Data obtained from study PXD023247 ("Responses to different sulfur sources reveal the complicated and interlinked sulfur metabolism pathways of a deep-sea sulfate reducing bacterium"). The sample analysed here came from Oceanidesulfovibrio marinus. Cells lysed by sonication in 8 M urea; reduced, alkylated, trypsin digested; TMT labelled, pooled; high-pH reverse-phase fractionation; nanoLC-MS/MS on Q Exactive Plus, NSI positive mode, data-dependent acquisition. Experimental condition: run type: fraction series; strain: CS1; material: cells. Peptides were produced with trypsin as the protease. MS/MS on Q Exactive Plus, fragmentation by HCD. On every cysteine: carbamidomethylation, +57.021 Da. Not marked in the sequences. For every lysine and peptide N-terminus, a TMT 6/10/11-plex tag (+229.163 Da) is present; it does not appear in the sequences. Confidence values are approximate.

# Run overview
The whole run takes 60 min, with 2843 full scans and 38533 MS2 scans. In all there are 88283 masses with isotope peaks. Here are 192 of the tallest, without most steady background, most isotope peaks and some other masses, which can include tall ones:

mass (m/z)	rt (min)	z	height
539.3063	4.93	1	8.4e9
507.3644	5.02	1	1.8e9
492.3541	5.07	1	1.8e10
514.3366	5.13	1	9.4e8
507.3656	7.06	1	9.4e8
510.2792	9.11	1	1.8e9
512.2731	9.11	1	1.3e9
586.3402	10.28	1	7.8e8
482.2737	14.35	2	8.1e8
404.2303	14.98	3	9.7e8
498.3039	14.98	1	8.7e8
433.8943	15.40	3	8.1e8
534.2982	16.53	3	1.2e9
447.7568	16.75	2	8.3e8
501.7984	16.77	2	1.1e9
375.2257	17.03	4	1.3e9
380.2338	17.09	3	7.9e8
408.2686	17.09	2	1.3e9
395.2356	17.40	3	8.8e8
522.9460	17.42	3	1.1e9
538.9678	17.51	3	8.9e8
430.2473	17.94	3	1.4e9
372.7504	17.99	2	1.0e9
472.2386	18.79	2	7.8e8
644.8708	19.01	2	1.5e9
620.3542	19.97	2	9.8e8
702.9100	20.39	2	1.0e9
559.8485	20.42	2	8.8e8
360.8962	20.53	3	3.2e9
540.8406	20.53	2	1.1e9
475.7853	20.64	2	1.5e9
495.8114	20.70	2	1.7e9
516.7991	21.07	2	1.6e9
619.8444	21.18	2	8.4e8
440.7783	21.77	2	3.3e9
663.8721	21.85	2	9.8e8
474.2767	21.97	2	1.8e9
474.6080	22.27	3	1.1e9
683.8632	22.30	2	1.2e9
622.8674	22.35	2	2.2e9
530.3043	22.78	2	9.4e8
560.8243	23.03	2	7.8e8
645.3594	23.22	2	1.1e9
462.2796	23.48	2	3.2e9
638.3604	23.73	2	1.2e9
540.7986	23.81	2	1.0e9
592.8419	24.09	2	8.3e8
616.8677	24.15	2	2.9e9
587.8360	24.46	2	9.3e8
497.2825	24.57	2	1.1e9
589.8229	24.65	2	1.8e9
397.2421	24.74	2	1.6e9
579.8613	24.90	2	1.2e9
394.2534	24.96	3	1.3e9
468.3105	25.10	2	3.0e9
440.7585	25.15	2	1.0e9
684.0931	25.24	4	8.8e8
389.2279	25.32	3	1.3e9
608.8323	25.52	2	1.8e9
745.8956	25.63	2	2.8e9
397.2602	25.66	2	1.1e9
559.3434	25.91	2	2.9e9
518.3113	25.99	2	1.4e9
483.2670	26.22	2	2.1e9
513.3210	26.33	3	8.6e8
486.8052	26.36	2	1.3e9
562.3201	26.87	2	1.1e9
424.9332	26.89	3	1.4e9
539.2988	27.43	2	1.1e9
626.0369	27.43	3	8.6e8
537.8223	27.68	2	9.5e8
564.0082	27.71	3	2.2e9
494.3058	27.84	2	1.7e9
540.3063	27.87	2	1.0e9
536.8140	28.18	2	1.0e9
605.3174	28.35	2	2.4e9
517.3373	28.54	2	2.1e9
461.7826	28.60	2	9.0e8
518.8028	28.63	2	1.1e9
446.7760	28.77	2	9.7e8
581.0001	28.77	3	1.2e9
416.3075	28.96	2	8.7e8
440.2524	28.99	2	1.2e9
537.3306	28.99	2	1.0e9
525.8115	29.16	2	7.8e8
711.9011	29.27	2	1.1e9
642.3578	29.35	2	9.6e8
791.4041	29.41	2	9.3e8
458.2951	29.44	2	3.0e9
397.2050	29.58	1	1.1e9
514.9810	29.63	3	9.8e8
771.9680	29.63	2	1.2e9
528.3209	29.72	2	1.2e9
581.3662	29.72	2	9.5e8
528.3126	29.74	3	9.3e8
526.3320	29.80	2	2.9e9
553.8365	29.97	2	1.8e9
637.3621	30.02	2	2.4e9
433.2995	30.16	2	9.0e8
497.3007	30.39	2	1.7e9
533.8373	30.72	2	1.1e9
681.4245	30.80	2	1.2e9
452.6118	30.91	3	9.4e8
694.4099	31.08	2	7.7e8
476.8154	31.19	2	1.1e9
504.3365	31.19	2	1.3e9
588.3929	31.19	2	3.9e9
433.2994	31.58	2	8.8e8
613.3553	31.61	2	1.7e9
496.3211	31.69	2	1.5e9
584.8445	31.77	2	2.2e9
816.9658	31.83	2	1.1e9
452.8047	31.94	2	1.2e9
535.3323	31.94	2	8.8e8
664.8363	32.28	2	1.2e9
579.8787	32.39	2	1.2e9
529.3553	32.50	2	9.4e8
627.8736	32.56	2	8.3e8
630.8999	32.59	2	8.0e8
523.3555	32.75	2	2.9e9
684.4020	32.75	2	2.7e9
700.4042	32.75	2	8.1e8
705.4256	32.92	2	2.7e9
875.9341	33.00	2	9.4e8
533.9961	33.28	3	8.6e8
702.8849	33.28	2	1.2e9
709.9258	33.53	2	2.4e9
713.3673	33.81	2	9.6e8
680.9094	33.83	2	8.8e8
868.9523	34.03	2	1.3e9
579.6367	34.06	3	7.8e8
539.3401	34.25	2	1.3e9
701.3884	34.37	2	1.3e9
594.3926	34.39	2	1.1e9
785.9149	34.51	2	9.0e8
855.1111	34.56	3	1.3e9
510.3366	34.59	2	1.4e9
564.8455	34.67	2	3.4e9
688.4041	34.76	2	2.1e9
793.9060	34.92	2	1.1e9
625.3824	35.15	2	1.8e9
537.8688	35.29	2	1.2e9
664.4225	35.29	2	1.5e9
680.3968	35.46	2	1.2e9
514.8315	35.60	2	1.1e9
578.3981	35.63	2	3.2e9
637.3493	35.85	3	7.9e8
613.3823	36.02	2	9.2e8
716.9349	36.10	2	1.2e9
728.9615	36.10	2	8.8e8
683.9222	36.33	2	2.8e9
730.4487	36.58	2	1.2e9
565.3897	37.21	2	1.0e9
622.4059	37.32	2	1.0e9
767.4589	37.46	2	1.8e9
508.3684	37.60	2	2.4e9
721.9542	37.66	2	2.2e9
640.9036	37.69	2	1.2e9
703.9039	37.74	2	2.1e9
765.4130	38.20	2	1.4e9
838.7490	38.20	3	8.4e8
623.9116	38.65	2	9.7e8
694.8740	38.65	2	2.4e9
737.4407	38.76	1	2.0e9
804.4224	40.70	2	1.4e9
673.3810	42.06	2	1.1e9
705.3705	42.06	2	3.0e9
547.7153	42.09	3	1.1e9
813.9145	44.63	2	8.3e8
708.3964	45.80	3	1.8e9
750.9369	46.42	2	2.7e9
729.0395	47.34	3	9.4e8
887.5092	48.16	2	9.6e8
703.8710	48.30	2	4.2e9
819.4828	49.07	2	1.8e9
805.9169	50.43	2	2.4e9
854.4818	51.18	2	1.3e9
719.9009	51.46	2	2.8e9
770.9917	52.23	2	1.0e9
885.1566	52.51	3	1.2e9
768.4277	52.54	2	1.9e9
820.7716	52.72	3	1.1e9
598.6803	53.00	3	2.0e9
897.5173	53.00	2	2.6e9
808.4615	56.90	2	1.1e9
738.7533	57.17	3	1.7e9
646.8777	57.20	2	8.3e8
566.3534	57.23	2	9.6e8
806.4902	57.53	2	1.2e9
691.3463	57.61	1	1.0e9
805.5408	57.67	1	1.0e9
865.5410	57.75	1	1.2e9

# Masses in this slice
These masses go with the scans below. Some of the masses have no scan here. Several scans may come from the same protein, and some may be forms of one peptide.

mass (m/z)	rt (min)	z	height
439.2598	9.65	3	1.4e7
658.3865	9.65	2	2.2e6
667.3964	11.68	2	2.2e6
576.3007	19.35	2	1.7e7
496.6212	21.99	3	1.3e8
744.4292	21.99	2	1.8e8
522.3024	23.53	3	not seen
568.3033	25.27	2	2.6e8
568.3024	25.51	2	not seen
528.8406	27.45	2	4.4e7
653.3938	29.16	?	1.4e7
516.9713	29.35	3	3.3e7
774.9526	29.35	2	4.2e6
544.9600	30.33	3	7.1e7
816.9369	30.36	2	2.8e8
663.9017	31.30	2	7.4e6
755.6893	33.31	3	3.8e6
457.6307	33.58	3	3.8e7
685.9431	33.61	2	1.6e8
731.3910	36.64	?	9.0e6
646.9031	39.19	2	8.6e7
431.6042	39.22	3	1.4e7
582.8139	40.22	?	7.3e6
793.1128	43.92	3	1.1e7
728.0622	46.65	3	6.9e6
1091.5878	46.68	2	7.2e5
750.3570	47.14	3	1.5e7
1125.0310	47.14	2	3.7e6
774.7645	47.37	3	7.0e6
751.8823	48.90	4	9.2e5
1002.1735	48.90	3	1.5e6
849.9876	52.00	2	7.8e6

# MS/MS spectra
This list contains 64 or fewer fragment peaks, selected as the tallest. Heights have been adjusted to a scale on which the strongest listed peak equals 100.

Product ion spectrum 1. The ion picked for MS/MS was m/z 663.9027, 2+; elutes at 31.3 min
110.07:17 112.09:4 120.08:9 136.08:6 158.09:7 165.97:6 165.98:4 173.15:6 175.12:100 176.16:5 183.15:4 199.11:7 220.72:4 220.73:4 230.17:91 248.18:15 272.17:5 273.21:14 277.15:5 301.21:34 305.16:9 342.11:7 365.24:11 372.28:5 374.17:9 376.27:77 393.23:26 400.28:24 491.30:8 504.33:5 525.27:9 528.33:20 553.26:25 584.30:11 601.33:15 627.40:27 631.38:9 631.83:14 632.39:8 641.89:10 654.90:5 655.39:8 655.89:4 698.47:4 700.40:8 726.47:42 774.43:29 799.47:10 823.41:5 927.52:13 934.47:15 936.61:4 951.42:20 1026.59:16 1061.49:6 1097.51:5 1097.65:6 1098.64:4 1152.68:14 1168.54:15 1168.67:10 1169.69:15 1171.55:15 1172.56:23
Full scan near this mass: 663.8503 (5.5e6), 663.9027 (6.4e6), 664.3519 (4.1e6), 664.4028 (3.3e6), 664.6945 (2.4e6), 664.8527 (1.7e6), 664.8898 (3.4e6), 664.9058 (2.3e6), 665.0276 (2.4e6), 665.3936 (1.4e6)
Interpretation: AVQVVPITDR
Probability correct: 99%
Ions assigned: 175.12 y1 | 601.33 y5 | 700.40 y6 | 799.47 y7 | 927.52 y8 | 1026.59 y9 | 301.21 b1 | 400.28 b2 | 528.33 b3 | 627.40 b4 | 726.47 b5 | 936.61 b7 | 1152.68 b9 | 158.09 y1-17 | 374.17 y3-17 | 584.30 y5-17 | 273.21 a1 | 372.28 a2 | 698.47 a5 | 654.90 precursor-18^2 | 655.39 precursor-17^2 | 112.09 immonium R-17 | 230.17 tag ion

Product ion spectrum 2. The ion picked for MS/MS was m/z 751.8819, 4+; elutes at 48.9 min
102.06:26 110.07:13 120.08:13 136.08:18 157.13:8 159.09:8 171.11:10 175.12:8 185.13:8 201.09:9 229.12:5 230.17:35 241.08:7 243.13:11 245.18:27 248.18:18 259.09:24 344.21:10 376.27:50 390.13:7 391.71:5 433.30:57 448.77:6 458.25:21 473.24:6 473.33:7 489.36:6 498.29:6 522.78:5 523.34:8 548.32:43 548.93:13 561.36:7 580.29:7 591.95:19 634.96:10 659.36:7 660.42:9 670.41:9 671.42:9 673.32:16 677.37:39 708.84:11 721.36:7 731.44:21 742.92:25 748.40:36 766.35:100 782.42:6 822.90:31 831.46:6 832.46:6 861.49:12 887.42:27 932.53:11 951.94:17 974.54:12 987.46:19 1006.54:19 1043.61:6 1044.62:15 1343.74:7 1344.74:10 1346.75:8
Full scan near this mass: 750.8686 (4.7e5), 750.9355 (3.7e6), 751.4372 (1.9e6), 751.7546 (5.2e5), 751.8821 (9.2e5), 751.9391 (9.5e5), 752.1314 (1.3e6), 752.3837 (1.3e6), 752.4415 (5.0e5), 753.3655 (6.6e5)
Interpretation: GVCHVYVDADADLEEAVAIAEN(deam)GK
Probability correct: 99%
Ions assigned: 376.27 y1 | 433.30 y2 | 548.32 y3 | 677.37 y4 | 748.40 y5 | 861.49 y6 | 932.53 y7 | 782.42 b5 | 391.71 b5^2 | 473.24 b6^2 | 522.78 b7^2 | 580.29 b8^2 | 673.32 b10^2 | 708.84 b11^2 | 766.35 b12^2 | 822.90 b13^2 | 887.42 b14^2 | 951.94 b15^2 | 987.46 b16^2 | 659.36 y4-18 | 458.25 y7-17^2 | 157.13 int AI-28 | 171.11 int AV | 185.13 int AI | 201.09 int EA | 229.12 int DL | 241.08 int EE-18 | 243.13 int LE | 259.09 int EE | 102.06 immonium E | 110.07 immonium H | 136.08 immonium Y | 230.17 tag ion

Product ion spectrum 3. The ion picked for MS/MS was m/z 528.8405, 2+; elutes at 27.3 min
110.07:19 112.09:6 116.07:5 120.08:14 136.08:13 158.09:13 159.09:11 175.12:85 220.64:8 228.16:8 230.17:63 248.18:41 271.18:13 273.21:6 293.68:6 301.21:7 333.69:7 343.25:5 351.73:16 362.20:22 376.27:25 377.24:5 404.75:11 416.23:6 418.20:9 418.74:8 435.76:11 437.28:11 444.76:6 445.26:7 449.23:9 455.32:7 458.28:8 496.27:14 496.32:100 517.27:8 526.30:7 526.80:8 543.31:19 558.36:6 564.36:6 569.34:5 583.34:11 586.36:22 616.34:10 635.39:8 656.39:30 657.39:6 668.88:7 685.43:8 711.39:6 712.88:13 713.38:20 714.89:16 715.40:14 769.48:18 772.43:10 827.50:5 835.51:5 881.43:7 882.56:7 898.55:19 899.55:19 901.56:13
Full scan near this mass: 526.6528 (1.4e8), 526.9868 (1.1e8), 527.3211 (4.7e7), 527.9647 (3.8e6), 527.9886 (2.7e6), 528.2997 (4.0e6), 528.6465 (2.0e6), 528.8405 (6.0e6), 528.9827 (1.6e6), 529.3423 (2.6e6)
Interpretation: AGNAIILR
Probability correct: 99%
Ions assigned: 175.12 y1 | 301.21 b1 | 543.31 b4 | 656.39 b5 | 769.48 b6 | 882.56 b7 | 158.09 y1-17 | 271.18 y2-17 | 273.21 a1 | 112.09 immonium R-17 | 230.17 tag ion

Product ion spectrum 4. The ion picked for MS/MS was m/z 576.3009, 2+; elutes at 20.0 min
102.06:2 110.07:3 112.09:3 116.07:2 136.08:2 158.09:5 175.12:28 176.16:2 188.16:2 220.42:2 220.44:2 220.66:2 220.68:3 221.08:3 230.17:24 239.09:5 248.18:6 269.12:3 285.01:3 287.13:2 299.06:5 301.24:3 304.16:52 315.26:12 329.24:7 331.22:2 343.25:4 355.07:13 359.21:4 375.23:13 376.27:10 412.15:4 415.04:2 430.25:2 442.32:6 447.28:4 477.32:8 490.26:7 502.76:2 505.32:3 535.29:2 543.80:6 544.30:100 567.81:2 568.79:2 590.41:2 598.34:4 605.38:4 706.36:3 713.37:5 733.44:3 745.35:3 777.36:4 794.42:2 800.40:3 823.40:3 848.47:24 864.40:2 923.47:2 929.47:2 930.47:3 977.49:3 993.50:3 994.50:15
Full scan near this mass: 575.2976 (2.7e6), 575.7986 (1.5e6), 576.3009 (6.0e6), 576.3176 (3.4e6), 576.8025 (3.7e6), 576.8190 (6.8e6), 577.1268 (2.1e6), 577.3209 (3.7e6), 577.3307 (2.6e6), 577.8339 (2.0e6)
Interpretation: IM(ox)GDDSIR
Probability correct: 99%
Ions assigned: 175.12 y1 | 375.23 y3 | 490.26 y4 | 343.25 b1 | 777.36 b5 | 864.40 b6 | 158.09 y1-17 | 745.35 y7-64 | 598.34 b4-64 | 713.37 b5-64 | 800.40 b6-64 | 315.26 a1 | 544.30 precursor-64^2 | 112.09 immonium R-17 | 230.17 tag ion

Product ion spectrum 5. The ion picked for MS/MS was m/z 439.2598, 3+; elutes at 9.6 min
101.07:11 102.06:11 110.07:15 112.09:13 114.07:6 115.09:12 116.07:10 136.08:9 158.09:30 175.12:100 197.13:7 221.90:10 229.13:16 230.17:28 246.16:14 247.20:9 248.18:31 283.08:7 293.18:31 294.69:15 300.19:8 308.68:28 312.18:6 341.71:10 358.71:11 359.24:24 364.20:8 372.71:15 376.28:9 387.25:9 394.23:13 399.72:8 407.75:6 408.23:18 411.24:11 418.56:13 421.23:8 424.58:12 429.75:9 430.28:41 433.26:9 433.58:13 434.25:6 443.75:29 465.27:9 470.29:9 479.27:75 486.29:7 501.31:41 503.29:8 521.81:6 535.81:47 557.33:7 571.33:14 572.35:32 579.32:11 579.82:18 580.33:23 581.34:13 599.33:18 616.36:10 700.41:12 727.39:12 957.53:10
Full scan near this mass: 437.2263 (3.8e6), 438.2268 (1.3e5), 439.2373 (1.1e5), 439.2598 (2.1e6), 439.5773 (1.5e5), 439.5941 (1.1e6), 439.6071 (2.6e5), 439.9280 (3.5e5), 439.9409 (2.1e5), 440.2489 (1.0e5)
Interpretation: RTEQAAALAR
Probability correct: 99%
Ions assigned: 175.12 y1 | 246.16 y2 | 359.24 y3 | 430.28 y4 | 501.31 y5 | 572.35 y6 | 700.41 y7 | 616.36 b3 | 308.68 b3^2 | 372.71 b4^2 | 408.23 b5^2 | 443.75 b6^2 | 957.53 b7 | 479.27 b7^2 | 535.81 b8^2 | 571.33 b9^2 | 158.09 y1-17 | 229.13 y2-17 | 470.29 b2-17 | 599.33 b3-17 | 727.39 b4-17 | 364.20 b4-17^2 | 399.72 b5-17^2 | 433.26 precursor-18^3 | 433.58 precursor-17^3 | 101.07 immonium Q | 102.06 immonium E | 112.09 immonium R-17 | 230.17 tag ion

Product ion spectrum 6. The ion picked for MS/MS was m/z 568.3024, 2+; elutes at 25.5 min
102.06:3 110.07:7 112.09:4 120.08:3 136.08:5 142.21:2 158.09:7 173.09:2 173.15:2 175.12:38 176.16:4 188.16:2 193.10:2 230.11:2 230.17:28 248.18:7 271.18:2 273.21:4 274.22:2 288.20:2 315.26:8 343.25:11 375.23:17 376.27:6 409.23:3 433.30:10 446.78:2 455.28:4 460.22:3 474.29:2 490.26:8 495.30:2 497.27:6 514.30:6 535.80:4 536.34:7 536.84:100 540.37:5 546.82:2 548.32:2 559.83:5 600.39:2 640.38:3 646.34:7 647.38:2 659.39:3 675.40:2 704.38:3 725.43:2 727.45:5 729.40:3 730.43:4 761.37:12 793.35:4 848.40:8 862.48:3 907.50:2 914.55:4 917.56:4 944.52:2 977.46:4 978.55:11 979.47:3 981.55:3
Relative to scan 4, the neutral mass is about 16.00 Da lighter. The peaks in common include that scan's b1, y1, y3 and y4. Moved by the same mass: scan 4's b5 to 761.37, b6 to 848.40.
Interpretation: IMGDDSIR
Probability correct: 99%
Ions assigned: 175.12 y1 | 288.20 y2 | 375.23 y3 | 490.26 y4 | 793.35 y7 | 343.25 b1 | 474.29 b2 | 646.34 b4 | 761.37 b5 | 848.40 b6 | 158.09 y1-17 | 271.18 y2-17 | 315.26 a1 | 112.09 immonium R-17 | 230.17 tag ion

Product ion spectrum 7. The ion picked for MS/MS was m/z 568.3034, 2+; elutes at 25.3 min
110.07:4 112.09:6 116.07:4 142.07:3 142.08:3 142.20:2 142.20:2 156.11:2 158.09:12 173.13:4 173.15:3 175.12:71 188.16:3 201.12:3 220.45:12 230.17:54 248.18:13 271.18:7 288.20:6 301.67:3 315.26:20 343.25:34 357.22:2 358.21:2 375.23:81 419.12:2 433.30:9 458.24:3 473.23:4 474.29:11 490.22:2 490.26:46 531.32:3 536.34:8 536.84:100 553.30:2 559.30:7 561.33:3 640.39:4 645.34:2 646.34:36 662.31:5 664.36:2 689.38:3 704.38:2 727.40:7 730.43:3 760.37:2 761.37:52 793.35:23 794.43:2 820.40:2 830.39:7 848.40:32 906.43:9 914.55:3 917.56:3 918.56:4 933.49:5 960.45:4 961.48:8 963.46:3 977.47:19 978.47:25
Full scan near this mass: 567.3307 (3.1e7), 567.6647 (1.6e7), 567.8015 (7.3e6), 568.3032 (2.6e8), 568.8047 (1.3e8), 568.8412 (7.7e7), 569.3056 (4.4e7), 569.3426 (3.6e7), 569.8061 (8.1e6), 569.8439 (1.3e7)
The same precursor as scan 6 and at about the same time. Recurring here: that scan's b4, b5, b6, y1, y2, y3, y4 and y7.
Interpretation: IMGDDSIR
Probability correct: 99%
Ions assigned: 175.12 y1 | 288.20 y2 | 375.23 y3 | 490.26 y4 | 662.31 y6 | 793.35 y7 | 343.25 b1 | 474.29 b2 | 531.32 b3 | 646.34 b4 | 761.37 b5 | 848.40 b6 | 961.48 b7 | 158.09 y1-17 | 271.18 y2-17 | 357.22 y3-18 | 358.21 y3-17 | 473.23 y4-17 | 830.39 b6-18 | 315.26 a1 | 820.40 a6 | 933.49 a7 | 559.30 precursor-18^2 | 173.13 int SI-28 | 201.12 int SI | 419.12 int MGDD | 112.09 immonium R-17 | 230.17 tag ion

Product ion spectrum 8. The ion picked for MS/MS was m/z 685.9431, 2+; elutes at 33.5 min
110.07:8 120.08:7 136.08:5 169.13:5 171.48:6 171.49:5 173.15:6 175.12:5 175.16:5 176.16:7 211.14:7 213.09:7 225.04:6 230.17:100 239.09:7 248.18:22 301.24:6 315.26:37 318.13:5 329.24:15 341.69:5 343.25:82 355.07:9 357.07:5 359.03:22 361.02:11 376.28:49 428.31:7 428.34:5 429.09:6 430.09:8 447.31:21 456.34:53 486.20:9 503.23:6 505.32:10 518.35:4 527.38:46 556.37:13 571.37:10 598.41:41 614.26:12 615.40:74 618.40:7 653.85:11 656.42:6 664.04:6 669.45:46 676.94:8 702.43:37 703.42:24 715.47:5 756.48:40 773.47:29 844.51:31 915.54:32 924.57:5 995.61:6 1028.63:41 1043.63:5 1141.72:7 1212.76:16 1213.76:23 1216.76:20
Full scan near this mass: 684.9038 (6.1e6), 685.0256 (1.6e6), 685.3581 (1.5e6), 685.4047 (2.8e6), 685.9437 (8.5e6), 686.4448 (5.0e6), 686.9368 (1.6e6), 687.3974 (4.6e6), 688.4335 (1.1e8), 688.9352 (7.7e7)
Interpretation: ILAAASPAAK
Probability correct: 99%
Ions assigned: 376.28 y1 | 447.31 y2 | 518.35 y3 | 615.40 y4 | 702.43 y5 | 773.47 y6 | 844.51 y7 | 915.54 y8 | 1028.63 y9 | 343.25 b1 | 456.34 b2 | 527.38 b3 | 598.41 b4 | 669.45 b5 | 756.48 b6 | 924.57 b8 | 995.61 b9 | 315.26 a1 | 428.34 a2 | 230.17 tag ion

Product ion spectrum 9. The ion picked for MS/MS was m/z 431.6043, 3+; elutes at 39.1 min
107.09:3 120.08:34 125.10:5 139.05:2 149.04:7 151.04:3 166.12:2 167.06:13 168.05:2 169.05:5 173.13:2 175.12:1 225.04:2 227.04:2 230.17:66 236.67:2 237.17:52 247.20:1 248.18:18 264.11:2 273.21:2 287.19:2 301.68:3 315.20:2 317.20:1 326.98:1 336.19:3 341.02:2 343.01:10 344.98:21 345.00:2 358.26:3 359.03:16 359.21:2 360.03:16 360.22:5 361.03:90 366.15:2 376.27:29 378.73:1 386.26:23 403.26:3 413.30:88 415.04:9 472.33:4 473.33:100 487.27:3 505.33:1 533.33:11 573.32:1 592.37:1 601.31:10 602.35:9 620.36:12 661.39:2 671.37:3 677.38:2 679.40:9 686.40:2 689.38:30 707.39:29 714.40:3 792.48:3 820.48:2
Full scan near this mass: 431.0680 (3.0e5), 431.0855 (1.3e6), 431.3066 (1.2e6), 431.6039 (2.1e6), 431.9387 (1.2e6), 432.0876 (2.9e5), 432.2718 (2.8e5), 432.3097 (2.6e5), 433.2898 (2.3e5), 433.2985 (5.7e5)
Interpretation: GVFSSLPK
Probability correct: 99%
Ions assigned: 376.27 y1 | 473.33 y2 | 237.17 y2^2 | 287.19 b1 | 386.26 b2 | 533.33 b3 | 620.36 b4 | 707.39 b5 | 820.48 b6 | 602.35 b4-18 | 689.38 b5-18 | 358.26 a2 | 505.33 a3 | 592.37 a4 | 679.40 a5 | 792.48 a6 | 120.08 immonium F | 230.17 tag ion

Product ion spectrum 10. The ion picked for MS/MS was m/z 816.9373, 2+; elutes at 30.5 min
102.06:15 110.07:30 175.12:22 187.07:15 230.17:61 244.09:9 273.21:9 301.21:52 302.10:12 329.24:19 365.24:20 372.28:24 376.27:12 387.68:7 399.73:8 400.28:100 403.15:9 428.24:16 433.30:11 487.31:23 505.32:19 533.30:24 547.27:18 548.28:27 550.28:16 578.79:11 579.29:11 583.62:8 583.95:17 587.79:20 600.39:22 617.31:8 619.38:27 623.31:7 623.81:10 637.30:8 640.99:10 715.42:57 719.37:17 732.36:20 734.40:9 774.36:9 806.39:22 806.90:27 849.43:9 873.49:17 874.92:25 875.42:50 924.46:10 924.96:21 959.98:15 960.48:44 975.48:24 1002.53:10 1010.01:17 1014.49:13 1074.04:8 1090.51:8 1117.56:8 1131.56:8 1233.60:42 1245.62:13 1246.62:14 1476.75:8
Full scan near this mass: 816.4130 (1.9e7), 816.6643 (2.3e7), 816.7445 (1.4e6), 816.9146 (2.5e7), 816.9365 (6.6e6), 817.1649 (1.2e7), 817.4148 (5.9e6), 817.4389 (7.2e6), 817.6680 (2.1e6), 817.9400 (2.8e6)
Interpretation: AVPATDDDWGK
Probability correct: 99%
Ions assigned: 376.27 y1 | 433.30 y2 | 619.38 y3 | 734.40 y4 | 849.43 y5 | 1233.60 y9 | 617.31 y9^2 | 301.21 b1 | 400.28 b2 | 1014.49 b8 | 273.21 a1 | 372.28 a2 | 403.15 int ATDD | 230.17 tag ion

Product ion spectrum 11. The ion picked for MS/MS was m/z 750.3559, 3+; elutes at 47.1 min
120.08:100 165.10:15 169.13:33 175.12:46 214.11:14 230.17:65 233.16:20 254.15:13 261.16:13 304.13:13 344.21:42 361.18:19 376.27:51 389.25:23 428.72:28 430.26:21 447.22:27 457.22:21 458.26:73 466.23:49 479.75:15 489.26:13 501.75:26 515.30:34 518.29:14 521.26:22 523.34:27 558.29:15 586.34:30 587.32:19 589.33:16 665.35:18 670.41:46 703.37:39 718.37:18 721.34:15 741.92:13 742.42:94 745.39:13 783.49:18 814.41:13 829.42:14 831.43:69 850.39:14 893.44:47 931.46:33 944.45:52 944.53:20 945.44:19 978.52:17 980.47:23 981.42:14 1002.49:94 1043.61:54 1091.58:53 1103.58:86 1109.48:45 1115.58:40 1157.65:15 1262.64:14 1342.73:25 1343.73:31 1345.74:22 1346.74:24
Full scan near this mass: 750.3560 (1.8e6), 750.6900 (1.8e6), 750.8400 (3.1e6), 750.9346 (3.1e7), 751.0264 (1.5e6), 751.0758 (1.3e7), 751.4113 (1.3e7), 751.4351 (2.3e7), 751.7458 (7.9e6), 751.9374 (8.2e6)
Interpretation: DVAAQDDPVGAMETMWQR
Probability correct: 90%
Ions assigned: 175.12 y1 | 489.26 y3 | 721.34 y5 | 361.18 y5^2 | 850.39 y6 | 981.42 y7 | 1109.48 y9 | 515.30 b3 | 586.34 b4 | 829.42 b6 | 944.45 b7 | 230.17 tag ion

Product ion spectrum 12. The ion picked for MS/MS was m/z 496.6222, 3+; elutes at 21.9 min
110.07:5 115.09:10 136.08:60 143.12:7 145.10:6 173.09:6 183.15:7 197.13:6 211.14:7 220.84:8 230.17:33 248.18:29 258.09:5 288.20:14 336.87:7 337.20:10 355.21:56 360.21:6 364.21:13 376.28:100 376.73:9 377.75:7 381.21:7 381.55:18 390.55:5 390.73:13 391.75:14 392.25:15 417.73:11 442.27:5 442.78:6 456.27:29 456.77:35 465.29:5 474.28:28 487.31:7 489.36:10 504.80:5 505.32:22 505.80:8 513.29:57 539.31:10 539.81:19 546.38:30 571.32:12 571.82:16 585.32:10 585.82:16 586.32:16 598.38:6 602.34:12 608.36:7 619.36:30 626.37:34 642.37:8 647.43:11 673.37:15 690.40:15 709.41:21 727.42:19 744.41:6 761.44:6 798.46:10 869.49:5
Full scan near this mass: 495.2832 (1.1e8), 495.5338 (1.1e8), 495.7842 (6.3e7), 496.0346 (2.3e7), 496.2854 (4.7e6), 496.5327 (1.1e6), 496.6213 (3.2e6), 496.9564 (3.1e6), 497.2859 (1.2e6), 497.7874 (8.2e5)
Interpretation: GPEITAANEK
Probability correct: 99%
Ions assigned: 376.28 y1 | 505.32 y2 | 619.36 y3 | 690.40 y4 | 761.44 y5 | 513.29 b3 | 626.37 b4 | 727.42 b5 | 798.46 b6 | 869.49 b7 | 487.31 y2-18 | 602.34 y3-17 | 673.37 y4-17 | 744.41 y5-17 | 608.36 b4-18 | 709.41 b5-18 | 598.38 a4 | 230.17 tag ion

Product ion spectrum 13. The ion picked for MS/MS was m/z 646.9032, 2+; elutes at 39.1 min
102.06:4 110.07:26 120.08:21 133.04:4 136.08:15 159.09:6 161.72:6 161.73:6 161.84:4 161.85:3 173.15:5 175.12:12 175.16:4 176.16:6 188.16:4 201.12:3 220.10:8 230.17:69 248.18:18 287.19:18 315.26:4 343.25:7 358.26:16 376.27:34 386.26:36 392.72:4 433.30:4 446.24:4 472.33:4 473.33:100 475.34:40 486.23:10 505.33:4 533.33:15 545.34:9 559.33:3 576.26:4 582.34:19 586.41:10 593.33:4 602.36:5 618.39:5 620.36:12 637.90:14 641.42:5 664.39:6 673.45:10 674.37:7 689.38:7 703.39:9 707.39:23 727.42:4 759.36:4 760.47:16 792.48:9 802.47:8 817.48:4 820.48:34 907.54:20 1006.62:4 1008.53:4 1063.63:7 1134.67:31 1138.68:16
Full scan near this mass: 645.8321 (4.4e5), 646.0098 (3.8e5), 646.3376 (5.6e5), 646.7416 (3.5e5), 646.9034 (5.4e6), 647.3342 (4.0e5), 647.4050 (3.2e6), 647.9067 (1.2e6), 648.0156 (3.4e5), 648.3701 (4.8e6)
Same neutral mass as scan 9, at another charge and at about the same time. The peaks in common include scan 9's b1, b2, b3, b4, b5, b6, y1 and y2.
Interpretation: GVFSSLPK
Probability correct: 99%
Ions assigned: 376.27 y1 | 473.33 y2 | 586.41 y3 | 673.45 y4 | 760.47 y5 | 907.54 y6 | 1006.62 y7 | 287.19 b1 | 386.26 b2 | 533.33 b3 | 620.36 b4 | 707.39 b5 | 820.48 b6 | 689.38 b5-18 | 802.47 b6-18 | 358.26 a2 | 505.33 a3 | 792.48 a6 | 637.90 precursor-18^2 | 201.12 int SL | 120.08 immonium F | 230.17 tag ion

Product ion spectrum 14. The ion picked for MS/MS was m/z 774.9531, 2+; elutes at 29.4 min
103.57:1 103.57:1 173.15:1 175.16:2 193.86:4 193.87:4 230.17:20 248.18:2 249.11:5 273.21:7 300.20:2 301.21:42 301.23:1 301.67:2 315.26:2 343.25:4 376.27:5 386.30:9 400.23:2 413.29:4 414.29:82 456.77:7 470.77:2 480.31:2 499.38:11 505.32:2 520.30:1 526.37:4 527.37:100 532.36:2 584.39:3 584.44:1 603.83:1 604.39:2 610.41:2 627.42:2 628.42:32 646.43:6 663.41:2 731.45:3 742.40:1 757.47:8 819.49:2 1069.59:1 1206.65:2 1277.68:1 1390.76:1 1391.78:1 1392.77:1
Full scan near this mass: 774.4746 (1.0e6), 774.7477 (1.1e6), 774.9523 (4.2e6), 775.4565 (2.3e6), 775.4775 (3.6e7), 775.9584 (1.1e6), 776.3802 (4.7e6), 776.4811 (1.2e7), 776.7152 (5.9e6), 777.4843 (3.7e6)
Interpretation: LHSYGVMGVK
Probability correct: 90%
Ions assigned: 376.27 y1 | 532.36 y3 | 663.41 y4 | 819.49 y6 | 1069.59 y8 | 1206.65 y9 | 603.83 y9^2 | 343.25 b1 | 480.31 b2 | 315.26 a1 | 230.17 tag ion

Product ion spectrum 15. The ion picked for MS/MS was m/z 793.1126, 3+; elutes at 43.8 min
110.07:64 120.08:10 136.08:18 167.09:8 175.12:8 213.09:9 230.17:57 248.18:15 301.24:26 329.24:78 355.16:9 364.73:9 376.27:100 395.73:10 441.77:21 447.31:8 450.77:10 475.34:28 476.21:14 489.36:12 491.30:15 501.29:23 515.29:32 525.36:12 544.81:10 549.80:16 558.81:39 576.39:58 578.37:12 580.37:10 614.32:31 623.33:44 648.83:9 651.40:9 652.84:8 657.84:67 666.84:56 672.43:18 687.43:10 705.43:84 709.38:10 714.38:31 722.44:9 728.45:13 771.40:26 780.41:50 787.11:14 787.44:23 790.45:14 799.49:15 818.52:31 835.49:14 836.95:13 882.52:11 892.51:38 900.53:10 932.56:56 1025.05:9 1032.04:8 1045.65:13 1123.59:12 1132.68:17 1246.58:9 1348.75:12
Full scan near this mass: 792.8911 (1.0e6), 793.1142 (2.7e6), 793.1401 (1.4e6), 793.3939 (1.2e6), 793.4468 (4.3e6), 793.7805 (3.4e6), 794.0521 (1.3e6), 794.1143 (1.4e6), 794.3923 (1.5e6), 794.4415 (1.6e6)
Interpretation: VPVFYGHSESINIETVK
Probability correct: 99%
Ions assigned: 376.27 y1 | 475.34 y2 | 576.39 y3 | 705.43 y4 | 818.52 y5 | 932.56 y6 | 1045.65 y7 | 1132.68 y8 | 1348.75 y10 | 1025.05 y16^2 | 329.24 b1 | 525.36 b3 | 672.43 b4 | 835.49 b5 | 892.51 b6 | 515.29 b7^2 | 558.81 b8^2 | 623.33 b9^2 | 666.84 b10^2 | 780.41 b12^2 | 836.95 b13^2 | 687.43 y4-18 | 549.80 b8-18^2 | 614.32 b9-18^2 | 657.84 b10-18^2 | 714.38 b11-18^2 | 771.40 b12-18^2 | 301.24 a1 | 787.11 precursor-18^3 | 787.44 precursor-17^3 | 110.07 immonium H | 120.08 immonium F | 136.08 immonium Y | 230.17 tag ion

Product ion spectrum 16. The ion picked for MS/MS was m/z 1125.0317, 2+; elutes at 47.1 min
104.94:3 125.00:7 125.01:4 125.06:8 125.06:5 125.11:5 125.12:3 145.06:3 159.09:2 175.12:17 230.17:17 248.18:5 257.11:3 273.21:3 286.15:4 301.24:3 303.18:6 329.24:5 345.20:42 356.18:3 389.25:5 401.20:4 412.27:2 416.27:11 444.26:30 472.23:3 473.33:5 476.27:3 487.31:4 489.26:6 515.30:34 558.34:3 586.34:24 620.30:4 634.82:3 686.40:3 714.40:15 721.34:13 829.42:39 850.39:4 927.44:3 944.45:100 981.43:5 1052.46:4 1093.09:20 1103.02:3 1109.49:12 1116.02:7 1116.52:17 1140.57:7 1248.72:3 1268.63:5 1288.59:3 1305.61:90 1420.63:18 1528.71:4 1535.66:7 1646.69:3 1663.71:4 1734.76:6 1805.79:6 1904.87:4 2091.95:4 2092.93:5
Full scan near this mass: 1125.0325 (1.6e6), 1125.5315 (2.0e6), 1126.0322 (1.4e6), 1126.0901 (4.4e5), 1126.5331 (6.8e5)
Same neutral mass as scan 11, at another charge and at about the same time. Recurring here: that scan's b6, b7, y1, y3, y5, y6, y7 and y9.
Interpretation: DVAAQDDPVGAMETMWQR
Probability correct: 99%
Ions assigned: 175.12 y1 | 303.18 y2 | 489.26 y3 | 620.30 y4 | 721.34 y5 | 850.39 y6 | 981.43 y7 | 1052.46 y8 | 1109.49 y9 | 1305.61 y11 | 1420.63 y12 | 1535.66 y13 | 1663.71 y14 | 1734.76 y15 | 1805.79 y16 | 1904.87 y17 | 345.20 b1 | 444.26 b2 | 515.30 b3 | 586.34 b4 | 714.40 b5 | 829.42 b6 | 944.45 b7 | 1140.57 b9 | 1268.63 b11 | 1528.71 b13 | 286.15 y2-17 | 472.23 y3-17 | 1646.69 y14-17 | 416.27 a2 | 487.31 a3 | 558.34 a4 | 686.40 a5 | 1116.02 precursor-18^2 | 1116.52 precursor-17^2 | 159.09 immonium W | 230.17 tag ion

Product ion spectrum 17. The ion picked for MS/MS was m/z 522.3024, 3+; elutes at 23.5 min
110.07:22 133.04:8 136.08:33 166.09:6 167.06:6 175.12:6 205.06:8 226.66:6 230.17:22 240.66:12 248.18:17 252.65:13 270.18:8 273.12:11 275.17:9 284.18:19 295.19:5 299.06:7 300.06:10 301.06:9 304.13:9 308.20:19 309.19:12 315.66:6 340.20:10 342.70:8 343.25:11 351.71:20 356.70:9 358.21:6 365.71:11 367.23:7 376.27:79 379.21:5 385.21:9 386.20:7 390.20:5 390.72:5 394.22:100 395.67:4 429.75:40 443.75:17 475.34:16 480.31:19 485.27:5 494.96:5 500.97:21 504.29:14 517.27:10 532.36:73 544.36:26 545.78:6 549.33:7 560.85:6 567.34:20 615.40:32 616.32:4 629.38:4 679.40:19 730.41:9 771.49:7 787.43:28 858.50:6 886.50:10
Against scan 14, this peptide measures about 15.99 Da heavier. The peaks in common include that scan's b1, b2, y1 and y3. Moved by the same mass: that scan's y4 to 679.40.
Interpretation: LHSYGVM(ox)GVK
Probability correct: 99%
Ions assigned: 376.27 y1 | 475.34 y2 | 532.36 y3 | 679.40 y4 | 340.20 y4^2 | 343.25 b1 | 480.31 b2 | 240.66 b2^2 | 567.34 b3 | 284.18 b3^2 | 730.41 b4 | 365.71 b4^2 | 787.43 b5 | 394.22 b5^2 | 886.50 b6 | 443.75 b6^2 | 517.27 b7^2 | 545.78 b8^2 | 615.40 y4-64 | 308.20 y4-64^2 | 771.49 y6-64 | 549.33 b3-18 | 275.17 b3-18^2 | 356.70 b4-18^2 | 385.21 b5-18^2 | 858.50 a6 | 500.97 precursor-64^3 | 205.06 int M(ox)G | 304.13 int GVM(ox) | 110.07 immonium H | 136.08 immonium Y | 230.17 tag ion

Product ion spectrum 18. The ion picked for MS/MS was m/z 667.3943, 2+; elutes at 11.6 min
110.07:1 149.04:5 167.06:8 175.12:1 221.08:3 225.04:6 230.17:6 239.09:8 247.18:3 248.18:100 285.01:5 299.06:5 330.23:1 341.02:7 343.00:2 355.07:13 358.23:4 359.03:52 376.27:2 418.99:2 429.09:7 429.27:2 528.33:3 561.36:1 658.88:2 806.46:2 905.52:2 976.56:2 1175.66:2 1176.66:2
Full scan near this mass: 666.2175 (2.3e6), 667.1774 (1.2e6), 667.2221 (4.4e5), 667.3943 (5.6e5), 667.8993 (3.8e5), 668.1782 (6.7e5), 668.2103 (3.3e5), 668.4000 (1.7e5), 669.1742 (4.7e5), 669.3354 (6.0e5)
Interpretation: QAVSGTGQK
Probability correct: 80%
Ions assigned: 376.27 y1 | 561.36 y3 | 806.46 y6 | 905.52 y7 | 976.56 y8 | 358.23 b1 | 429.27 b2 | 528.33 b3 | 330.23 a1 | 658.88 precursor-17^2 | 230.17 tag ion

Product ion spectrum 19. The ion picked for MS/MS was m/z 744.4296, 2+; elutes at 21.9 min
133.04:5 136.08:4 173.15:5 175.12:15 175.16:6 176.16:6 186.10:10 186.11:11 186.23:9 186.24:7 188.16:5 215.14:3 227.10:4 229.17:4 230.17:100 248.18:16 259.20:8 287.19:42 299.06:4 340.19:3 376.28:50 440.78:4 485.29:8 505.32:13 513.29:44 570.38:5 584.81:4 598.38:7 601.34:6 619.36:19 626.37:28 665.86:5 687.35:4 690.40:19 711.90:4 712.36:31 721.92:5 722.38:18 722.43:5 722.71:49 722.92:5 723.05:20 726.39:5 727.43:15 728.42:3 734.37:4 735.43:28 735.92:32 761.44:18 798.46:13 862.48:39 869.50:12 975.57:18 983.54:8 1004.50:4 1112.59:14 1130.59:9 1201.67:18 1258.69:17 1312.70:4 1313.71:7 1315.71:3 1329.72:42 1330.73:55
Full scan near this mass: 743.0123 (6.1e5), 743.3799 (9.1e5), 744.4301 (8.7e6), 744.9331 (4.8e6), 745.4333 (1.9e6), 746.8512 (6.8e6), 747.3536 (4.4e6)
The same neutral mass as scan 12, at another charge and at about the same time. Recurring here: scan 12's b4, b6, b7, y1, y2, y3, y4 and y5.
Interpretation: GPEITAANEK
Probability correct: 99%
Ions assigned: 376.28 y1 | 505.32 y2 | 619.36 y3 | 690.40 y4 | 761.44 y5 | 862.48 y6 | 975.57 y7 | 1201.67 y9 | 601.34 y9^2 | 287.19 b1 | 513.29 b3 | 626.37 b4 | 798.46 b6 | 869.50 b7 | 983.54 b8 | 1112.59 b9 | 259.20 a1 | 485.29 a3 | 598.38 a4 | 735.43 precursor-18^2 | 735.92 precursor-17^2 | 215.14 int IT | 227.10 int PE | 340.19 int PEI | 230.17 tag ion

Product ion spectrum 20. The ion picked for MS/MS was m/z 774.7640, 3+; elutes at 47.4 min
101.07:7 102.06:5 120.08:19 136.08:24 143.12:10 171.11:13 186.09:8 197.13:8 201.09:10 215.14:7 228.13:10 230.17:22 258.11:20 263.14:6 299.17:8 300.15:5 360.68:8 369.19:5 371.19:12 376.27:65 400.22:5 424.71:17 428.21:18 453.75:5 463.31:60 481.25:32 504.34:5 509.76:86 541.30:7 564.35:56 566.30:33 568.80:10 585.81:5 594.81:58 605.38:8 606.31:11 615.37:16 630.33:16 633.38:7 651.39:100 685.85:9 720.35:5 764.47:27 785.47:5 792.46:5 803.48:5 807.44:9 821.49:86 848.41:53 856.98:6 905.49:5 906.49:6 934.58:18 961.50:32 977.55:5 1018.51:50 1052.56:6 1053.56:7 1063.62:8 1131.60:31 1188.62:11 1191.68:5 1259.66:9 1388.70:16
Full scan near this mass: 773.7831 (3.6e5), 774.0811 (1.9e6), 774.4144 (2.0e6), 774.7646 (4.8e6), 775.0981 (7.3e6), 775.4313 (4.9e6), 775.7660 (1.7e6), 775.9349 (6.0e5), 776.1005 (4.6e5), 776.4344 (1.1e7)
Interpretation: FNDGGQLGLGAEIGISTSK
Probability correct: 99%
Ions assigned: 376.27 y1 | 463.31 y2 | 564.35 y3 | 651.39 y4 | 764.47 y5 | 821.49 y6 | 934.58 y7 | 1063.62 y8 | 1191.68 y10 | 606.31 b3 | 720.35 b5 | 848.41 b6 | 961.50 b7 | 1018.51 b8 | 1131.60 b9 | 1188.62 b10 | 1259.66 b11 | 1388.70 b12 | 633.38 y4-18 | 803.48 y6-18 | 143.12 int LG-28 | 171.11 int LG | 186.09 int GQ | 201.09 int AE | 228.13 int GLG | 258.11 int GAE | 299.17 int GQL | 300.15 int EIG | 371.19 int LGAE | 101.07 immonium Q | 102.06 immonium E | 120.08 immonium F | 230.17 tag ion

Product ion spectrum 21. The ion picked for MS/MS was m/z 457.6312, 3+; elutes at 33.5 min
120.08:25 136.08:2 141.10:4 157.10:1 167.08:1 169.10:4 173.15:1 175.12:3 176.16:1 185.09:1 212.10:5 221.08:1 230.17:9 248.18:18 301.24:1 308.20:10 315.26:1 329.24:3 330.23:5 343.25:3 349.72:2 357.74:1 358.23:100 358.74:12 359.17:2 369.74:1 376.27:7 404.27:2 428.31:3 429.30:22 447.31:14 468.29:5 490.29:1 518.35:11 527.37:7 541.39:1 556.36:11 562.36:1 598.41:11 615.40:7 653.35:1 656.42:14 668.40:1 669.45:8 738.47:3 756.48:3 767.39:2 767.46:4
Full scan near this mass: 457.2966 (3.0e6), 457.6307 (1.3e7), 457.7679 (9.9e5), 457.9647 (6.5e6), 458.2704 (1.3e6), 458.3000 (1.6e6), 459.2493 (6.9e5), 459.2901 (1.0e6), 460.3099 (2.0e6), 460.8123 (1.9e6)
The same neutral mass as scan 8, at another charge and at about the same time. Shared peaks include scan 8's b3, b4, b5, b6, y1, y2, y3 and y4.
Interpretation: ILAAASPAAK
Probability correct: 99%
Ions assigned: 376.27 y1 | 447.31 y2 | 518.35 y3 | 615.40 y4 | 308.20 y4^2 | 343.25 b1 | 527.37 b3 | 598.41 b4 | 669.45 b5 | 756.48 b6 | 429.30 y2-18 | 738.47 b6-18 | 315.26 a1 | 230.17 tag ion

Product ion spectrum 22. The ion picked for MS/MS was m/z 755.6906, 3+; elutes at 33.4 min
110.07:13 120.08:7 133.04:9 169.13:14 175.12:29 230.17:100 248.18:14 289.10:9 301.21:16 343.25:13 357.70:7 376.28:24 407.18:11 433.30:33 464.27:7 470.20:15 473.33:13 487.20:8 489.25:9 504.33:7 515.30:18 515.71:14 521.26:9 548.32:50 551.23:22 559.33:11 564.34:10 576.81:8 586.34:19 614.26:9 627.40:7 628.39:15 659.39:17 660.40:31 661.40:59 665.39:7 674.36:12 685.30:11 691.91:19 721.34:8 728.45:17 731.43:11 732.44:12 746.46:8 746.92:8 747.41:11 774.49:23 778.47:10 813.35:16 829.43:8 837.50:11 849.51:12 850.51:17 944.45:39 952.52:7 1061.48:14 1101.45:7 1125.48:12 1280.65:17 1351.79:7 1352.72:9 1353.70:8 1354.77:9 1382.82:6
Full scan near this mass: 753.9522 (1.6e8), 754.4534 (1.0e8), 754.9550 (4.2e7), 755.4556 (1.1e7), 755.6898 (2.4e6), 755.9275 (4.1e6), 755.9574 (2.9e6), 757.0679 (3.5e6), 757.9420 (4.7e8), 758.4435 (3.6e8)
Compared with scan 16, this peptide measures about 16.00 Da heavier. Shared peaks include scan 16's b3, b4, b6, b7, y1, y3 and y5. Moved by the same mass: that scan's y9 to 1125.48.
Interpretation: DVAAQDDPVGAM(ox)ETMWQR
Probability correct: 85%
Ions assigned: 175.12 y1 | 489.25 y3 | 721.34 y5 | 1125.48 y9 | 515.30 b3 | 586.34 b4 | 829.43 b6 | 944.45 b7 | 1061.48 y9-64 | 230.17 tag ion

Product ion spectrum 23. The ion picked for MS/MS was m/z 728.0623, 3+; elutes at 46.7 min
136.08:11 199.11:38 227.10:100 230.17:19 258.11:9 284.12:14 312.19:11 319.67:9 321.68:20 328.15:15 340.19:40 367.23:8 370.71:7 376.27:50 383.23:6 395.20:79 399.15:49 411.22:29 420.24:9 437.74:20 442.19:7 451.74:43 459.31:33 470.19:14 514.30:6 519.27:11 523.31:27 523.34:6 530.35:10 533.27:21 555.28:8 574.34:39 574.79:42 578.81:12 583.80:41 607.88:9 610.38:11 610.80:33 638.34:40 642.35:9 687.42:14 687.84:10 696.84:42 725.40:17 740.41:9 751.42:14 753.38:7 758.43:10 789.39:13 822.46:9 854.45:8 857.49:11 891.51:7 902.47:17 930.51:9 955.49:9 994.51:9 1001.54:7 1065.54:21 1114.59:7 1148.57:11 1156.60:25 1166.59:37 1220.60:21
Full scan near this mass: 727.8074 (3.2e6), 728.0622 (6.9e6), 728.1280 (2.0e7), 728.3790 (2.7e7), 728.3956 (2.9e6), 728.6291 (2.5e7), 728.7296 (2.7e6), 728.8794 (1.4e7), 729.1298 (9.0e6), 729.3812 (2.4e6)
Interpretation: AGGELTVQELTEDSFK
Probability correct: 90%
Ions assigned: 376.27 y1 | 523.34 y2 | 610.38 y3 | 725.40 y4 | 854.45 y5 | 955.49 y6 | 758.43 b6 | 857.49 b7 | 1114.59 b9 | 740.41 b6-18 | 230.17 tag ion

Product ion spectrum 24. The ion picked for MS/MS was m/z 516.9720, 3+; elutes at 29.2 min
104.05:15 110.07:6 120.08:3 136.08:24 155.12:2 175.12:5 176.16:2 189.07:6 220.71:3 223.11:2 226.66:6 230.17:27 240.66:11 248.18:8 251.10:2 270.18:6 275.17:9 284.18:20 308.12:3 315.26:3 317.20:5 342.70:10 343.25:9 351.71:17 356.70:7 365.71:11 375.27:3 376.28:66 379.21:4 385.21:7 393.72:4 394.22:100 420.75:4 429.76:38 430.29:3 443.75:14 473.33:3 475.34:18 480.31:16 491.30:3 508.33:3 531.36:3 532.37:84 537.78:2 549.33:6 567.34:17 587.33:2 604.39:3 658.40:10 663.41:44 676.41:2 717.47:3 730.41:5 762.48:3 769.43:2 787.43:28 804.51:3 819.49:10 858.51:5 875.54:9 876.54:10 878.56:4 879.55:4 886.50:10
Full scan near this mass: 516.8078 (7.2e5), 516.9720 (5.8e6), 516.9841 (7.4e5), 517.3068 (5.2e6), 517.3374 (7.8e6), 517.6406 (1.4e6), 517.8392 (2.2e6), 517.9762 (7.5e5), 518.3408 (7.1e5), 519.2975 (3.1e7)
The same neutral mass as scan 14, at another charge and at about the same time. The peaks in common include that scan's b1, b2, y1, y3, y4 and y6.
Interpretation: LHSYGVMGVK
Probability correct: 99%
Ions assigned: 376.28 y1 | 475.34 y2 | 532.37 y3 | 663.41 y4 | 762.48 y5 | 819.49 y6 | 343.25 b1 | 480.31 b2 | 240.66 b2^2 | 567.34 b3 | 284.18 b3^2 | 730.41 b4 | 365.71 b4^2 | 787.43 b5 | 394.22 b5^2 | 886.50 b6 | 443.75 b6^2 | 537.78 b8^2 | 549.33 b3-18 | 275.17 b3-18^2 | 356.70 b4-18^2 | 385.21 b5-18^2 | 315.26 a1 | 858.51 a6 | 189.07 int MG | 223.11 int SY-28 | 251.10 int SY | 308.12 int SYG | 104.05 immonium M | 110.07 immonium H | 136.08 immonium Y | 230.17 tag ion

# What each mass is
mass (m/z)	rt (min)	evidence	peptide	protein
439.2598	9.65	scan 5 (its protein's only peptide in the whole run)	RTEQAAALAR	Ornithine cyclodeaminase (A0ABX6NFQ2) (rests on one peptide)
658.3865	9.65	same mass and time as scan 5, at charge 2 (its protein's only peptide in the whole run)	RTEQAAALAR	Ornithine cyclodeaminase (A0ABX6NFQ2) (rests on one peptide)
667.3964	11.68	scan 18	QAVSGTGQK (uncertain)	asd, if the peptide is right
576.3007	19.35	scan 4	IM(ox)GDDSIR	asd
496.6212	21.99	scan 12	GPEITAANEK	proA
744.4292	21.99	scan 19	GPEITAANEK	proA
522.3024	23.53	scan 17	LHSYGVM(ox)GVK	proA
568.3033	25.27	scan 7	IMGDDSIR	asd
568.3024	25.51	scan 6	IMGDDSIR	asd
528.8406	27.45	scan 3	AGNAIILR	proA
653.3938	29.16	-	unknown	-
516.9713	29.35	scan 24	LHSYGVMGVK	proA
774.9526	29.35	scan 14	LHSYGVMGVK	proA
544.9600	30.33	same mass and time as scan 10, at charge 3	AVPATDDDWGK	proA
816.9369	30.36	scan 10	AVPATDDDWGK	proA
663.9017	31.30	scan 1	AVQVVPITDR	proA
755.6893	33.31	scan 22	DVAAQDDPVGAM(ox)ETMWQR	proA
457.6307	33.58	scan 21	ILAAASPAAK	proA
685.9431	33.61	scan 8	ILAAASPAAK	proA
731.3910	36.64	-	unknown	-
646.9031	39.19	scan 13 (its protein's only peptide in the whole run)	GVFSSLPK	mazG (rests on one peptide)
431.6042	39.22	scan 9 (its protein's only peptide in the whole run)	GVFSSLPK	mazG (rests on one peptide)
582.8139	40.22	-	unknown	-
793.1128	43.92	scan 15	VPVFYGHSESINIETVK	asd
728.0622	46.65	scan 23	AGGELTVQELTEDSFK	asd
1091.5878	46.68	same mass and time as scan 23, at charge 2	AGGELTVQELTEDSFK	asd
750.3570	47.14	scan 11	DVAAQDDPVGAMETMWQR	proA
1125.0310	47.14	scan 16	DVAAQDDPVGAMETMWQR	proA
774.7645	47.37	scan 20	FNDGGQLGLGAEIGISTSK	proA
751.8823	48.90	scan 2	GVCHVYVDADADLEEAVAIAEN(deam)GK	proA
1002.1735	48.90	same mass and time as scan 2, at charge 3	GVCHVYVDADADLEEAVAIAEN(deam)GK	proA
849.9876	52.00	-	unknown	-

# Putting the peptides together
- Scans 1, 2, 3, 8, 10, 11, 12, 14, 16, 17, 19, 20, 21, 22 and 24: 9 peptides of Gamma-glutamyl phosphate reductase (proA, A0ABX6NCR7). These scans cover residues 23-32, 47-56, 90-107, 144-151, 180-189, 231-254, 306-316 and 377-405 of its 422 residues.
- Scans 4, 6, 7, 15 and 23: 3 peptides of Aspartate-semialdehyde dehydrogenase (asd, A0A6P1ZPW2). These scans cover residues 51-66, 223-230 and 238-254 of its 348 residues. Scan 18 may belong here too.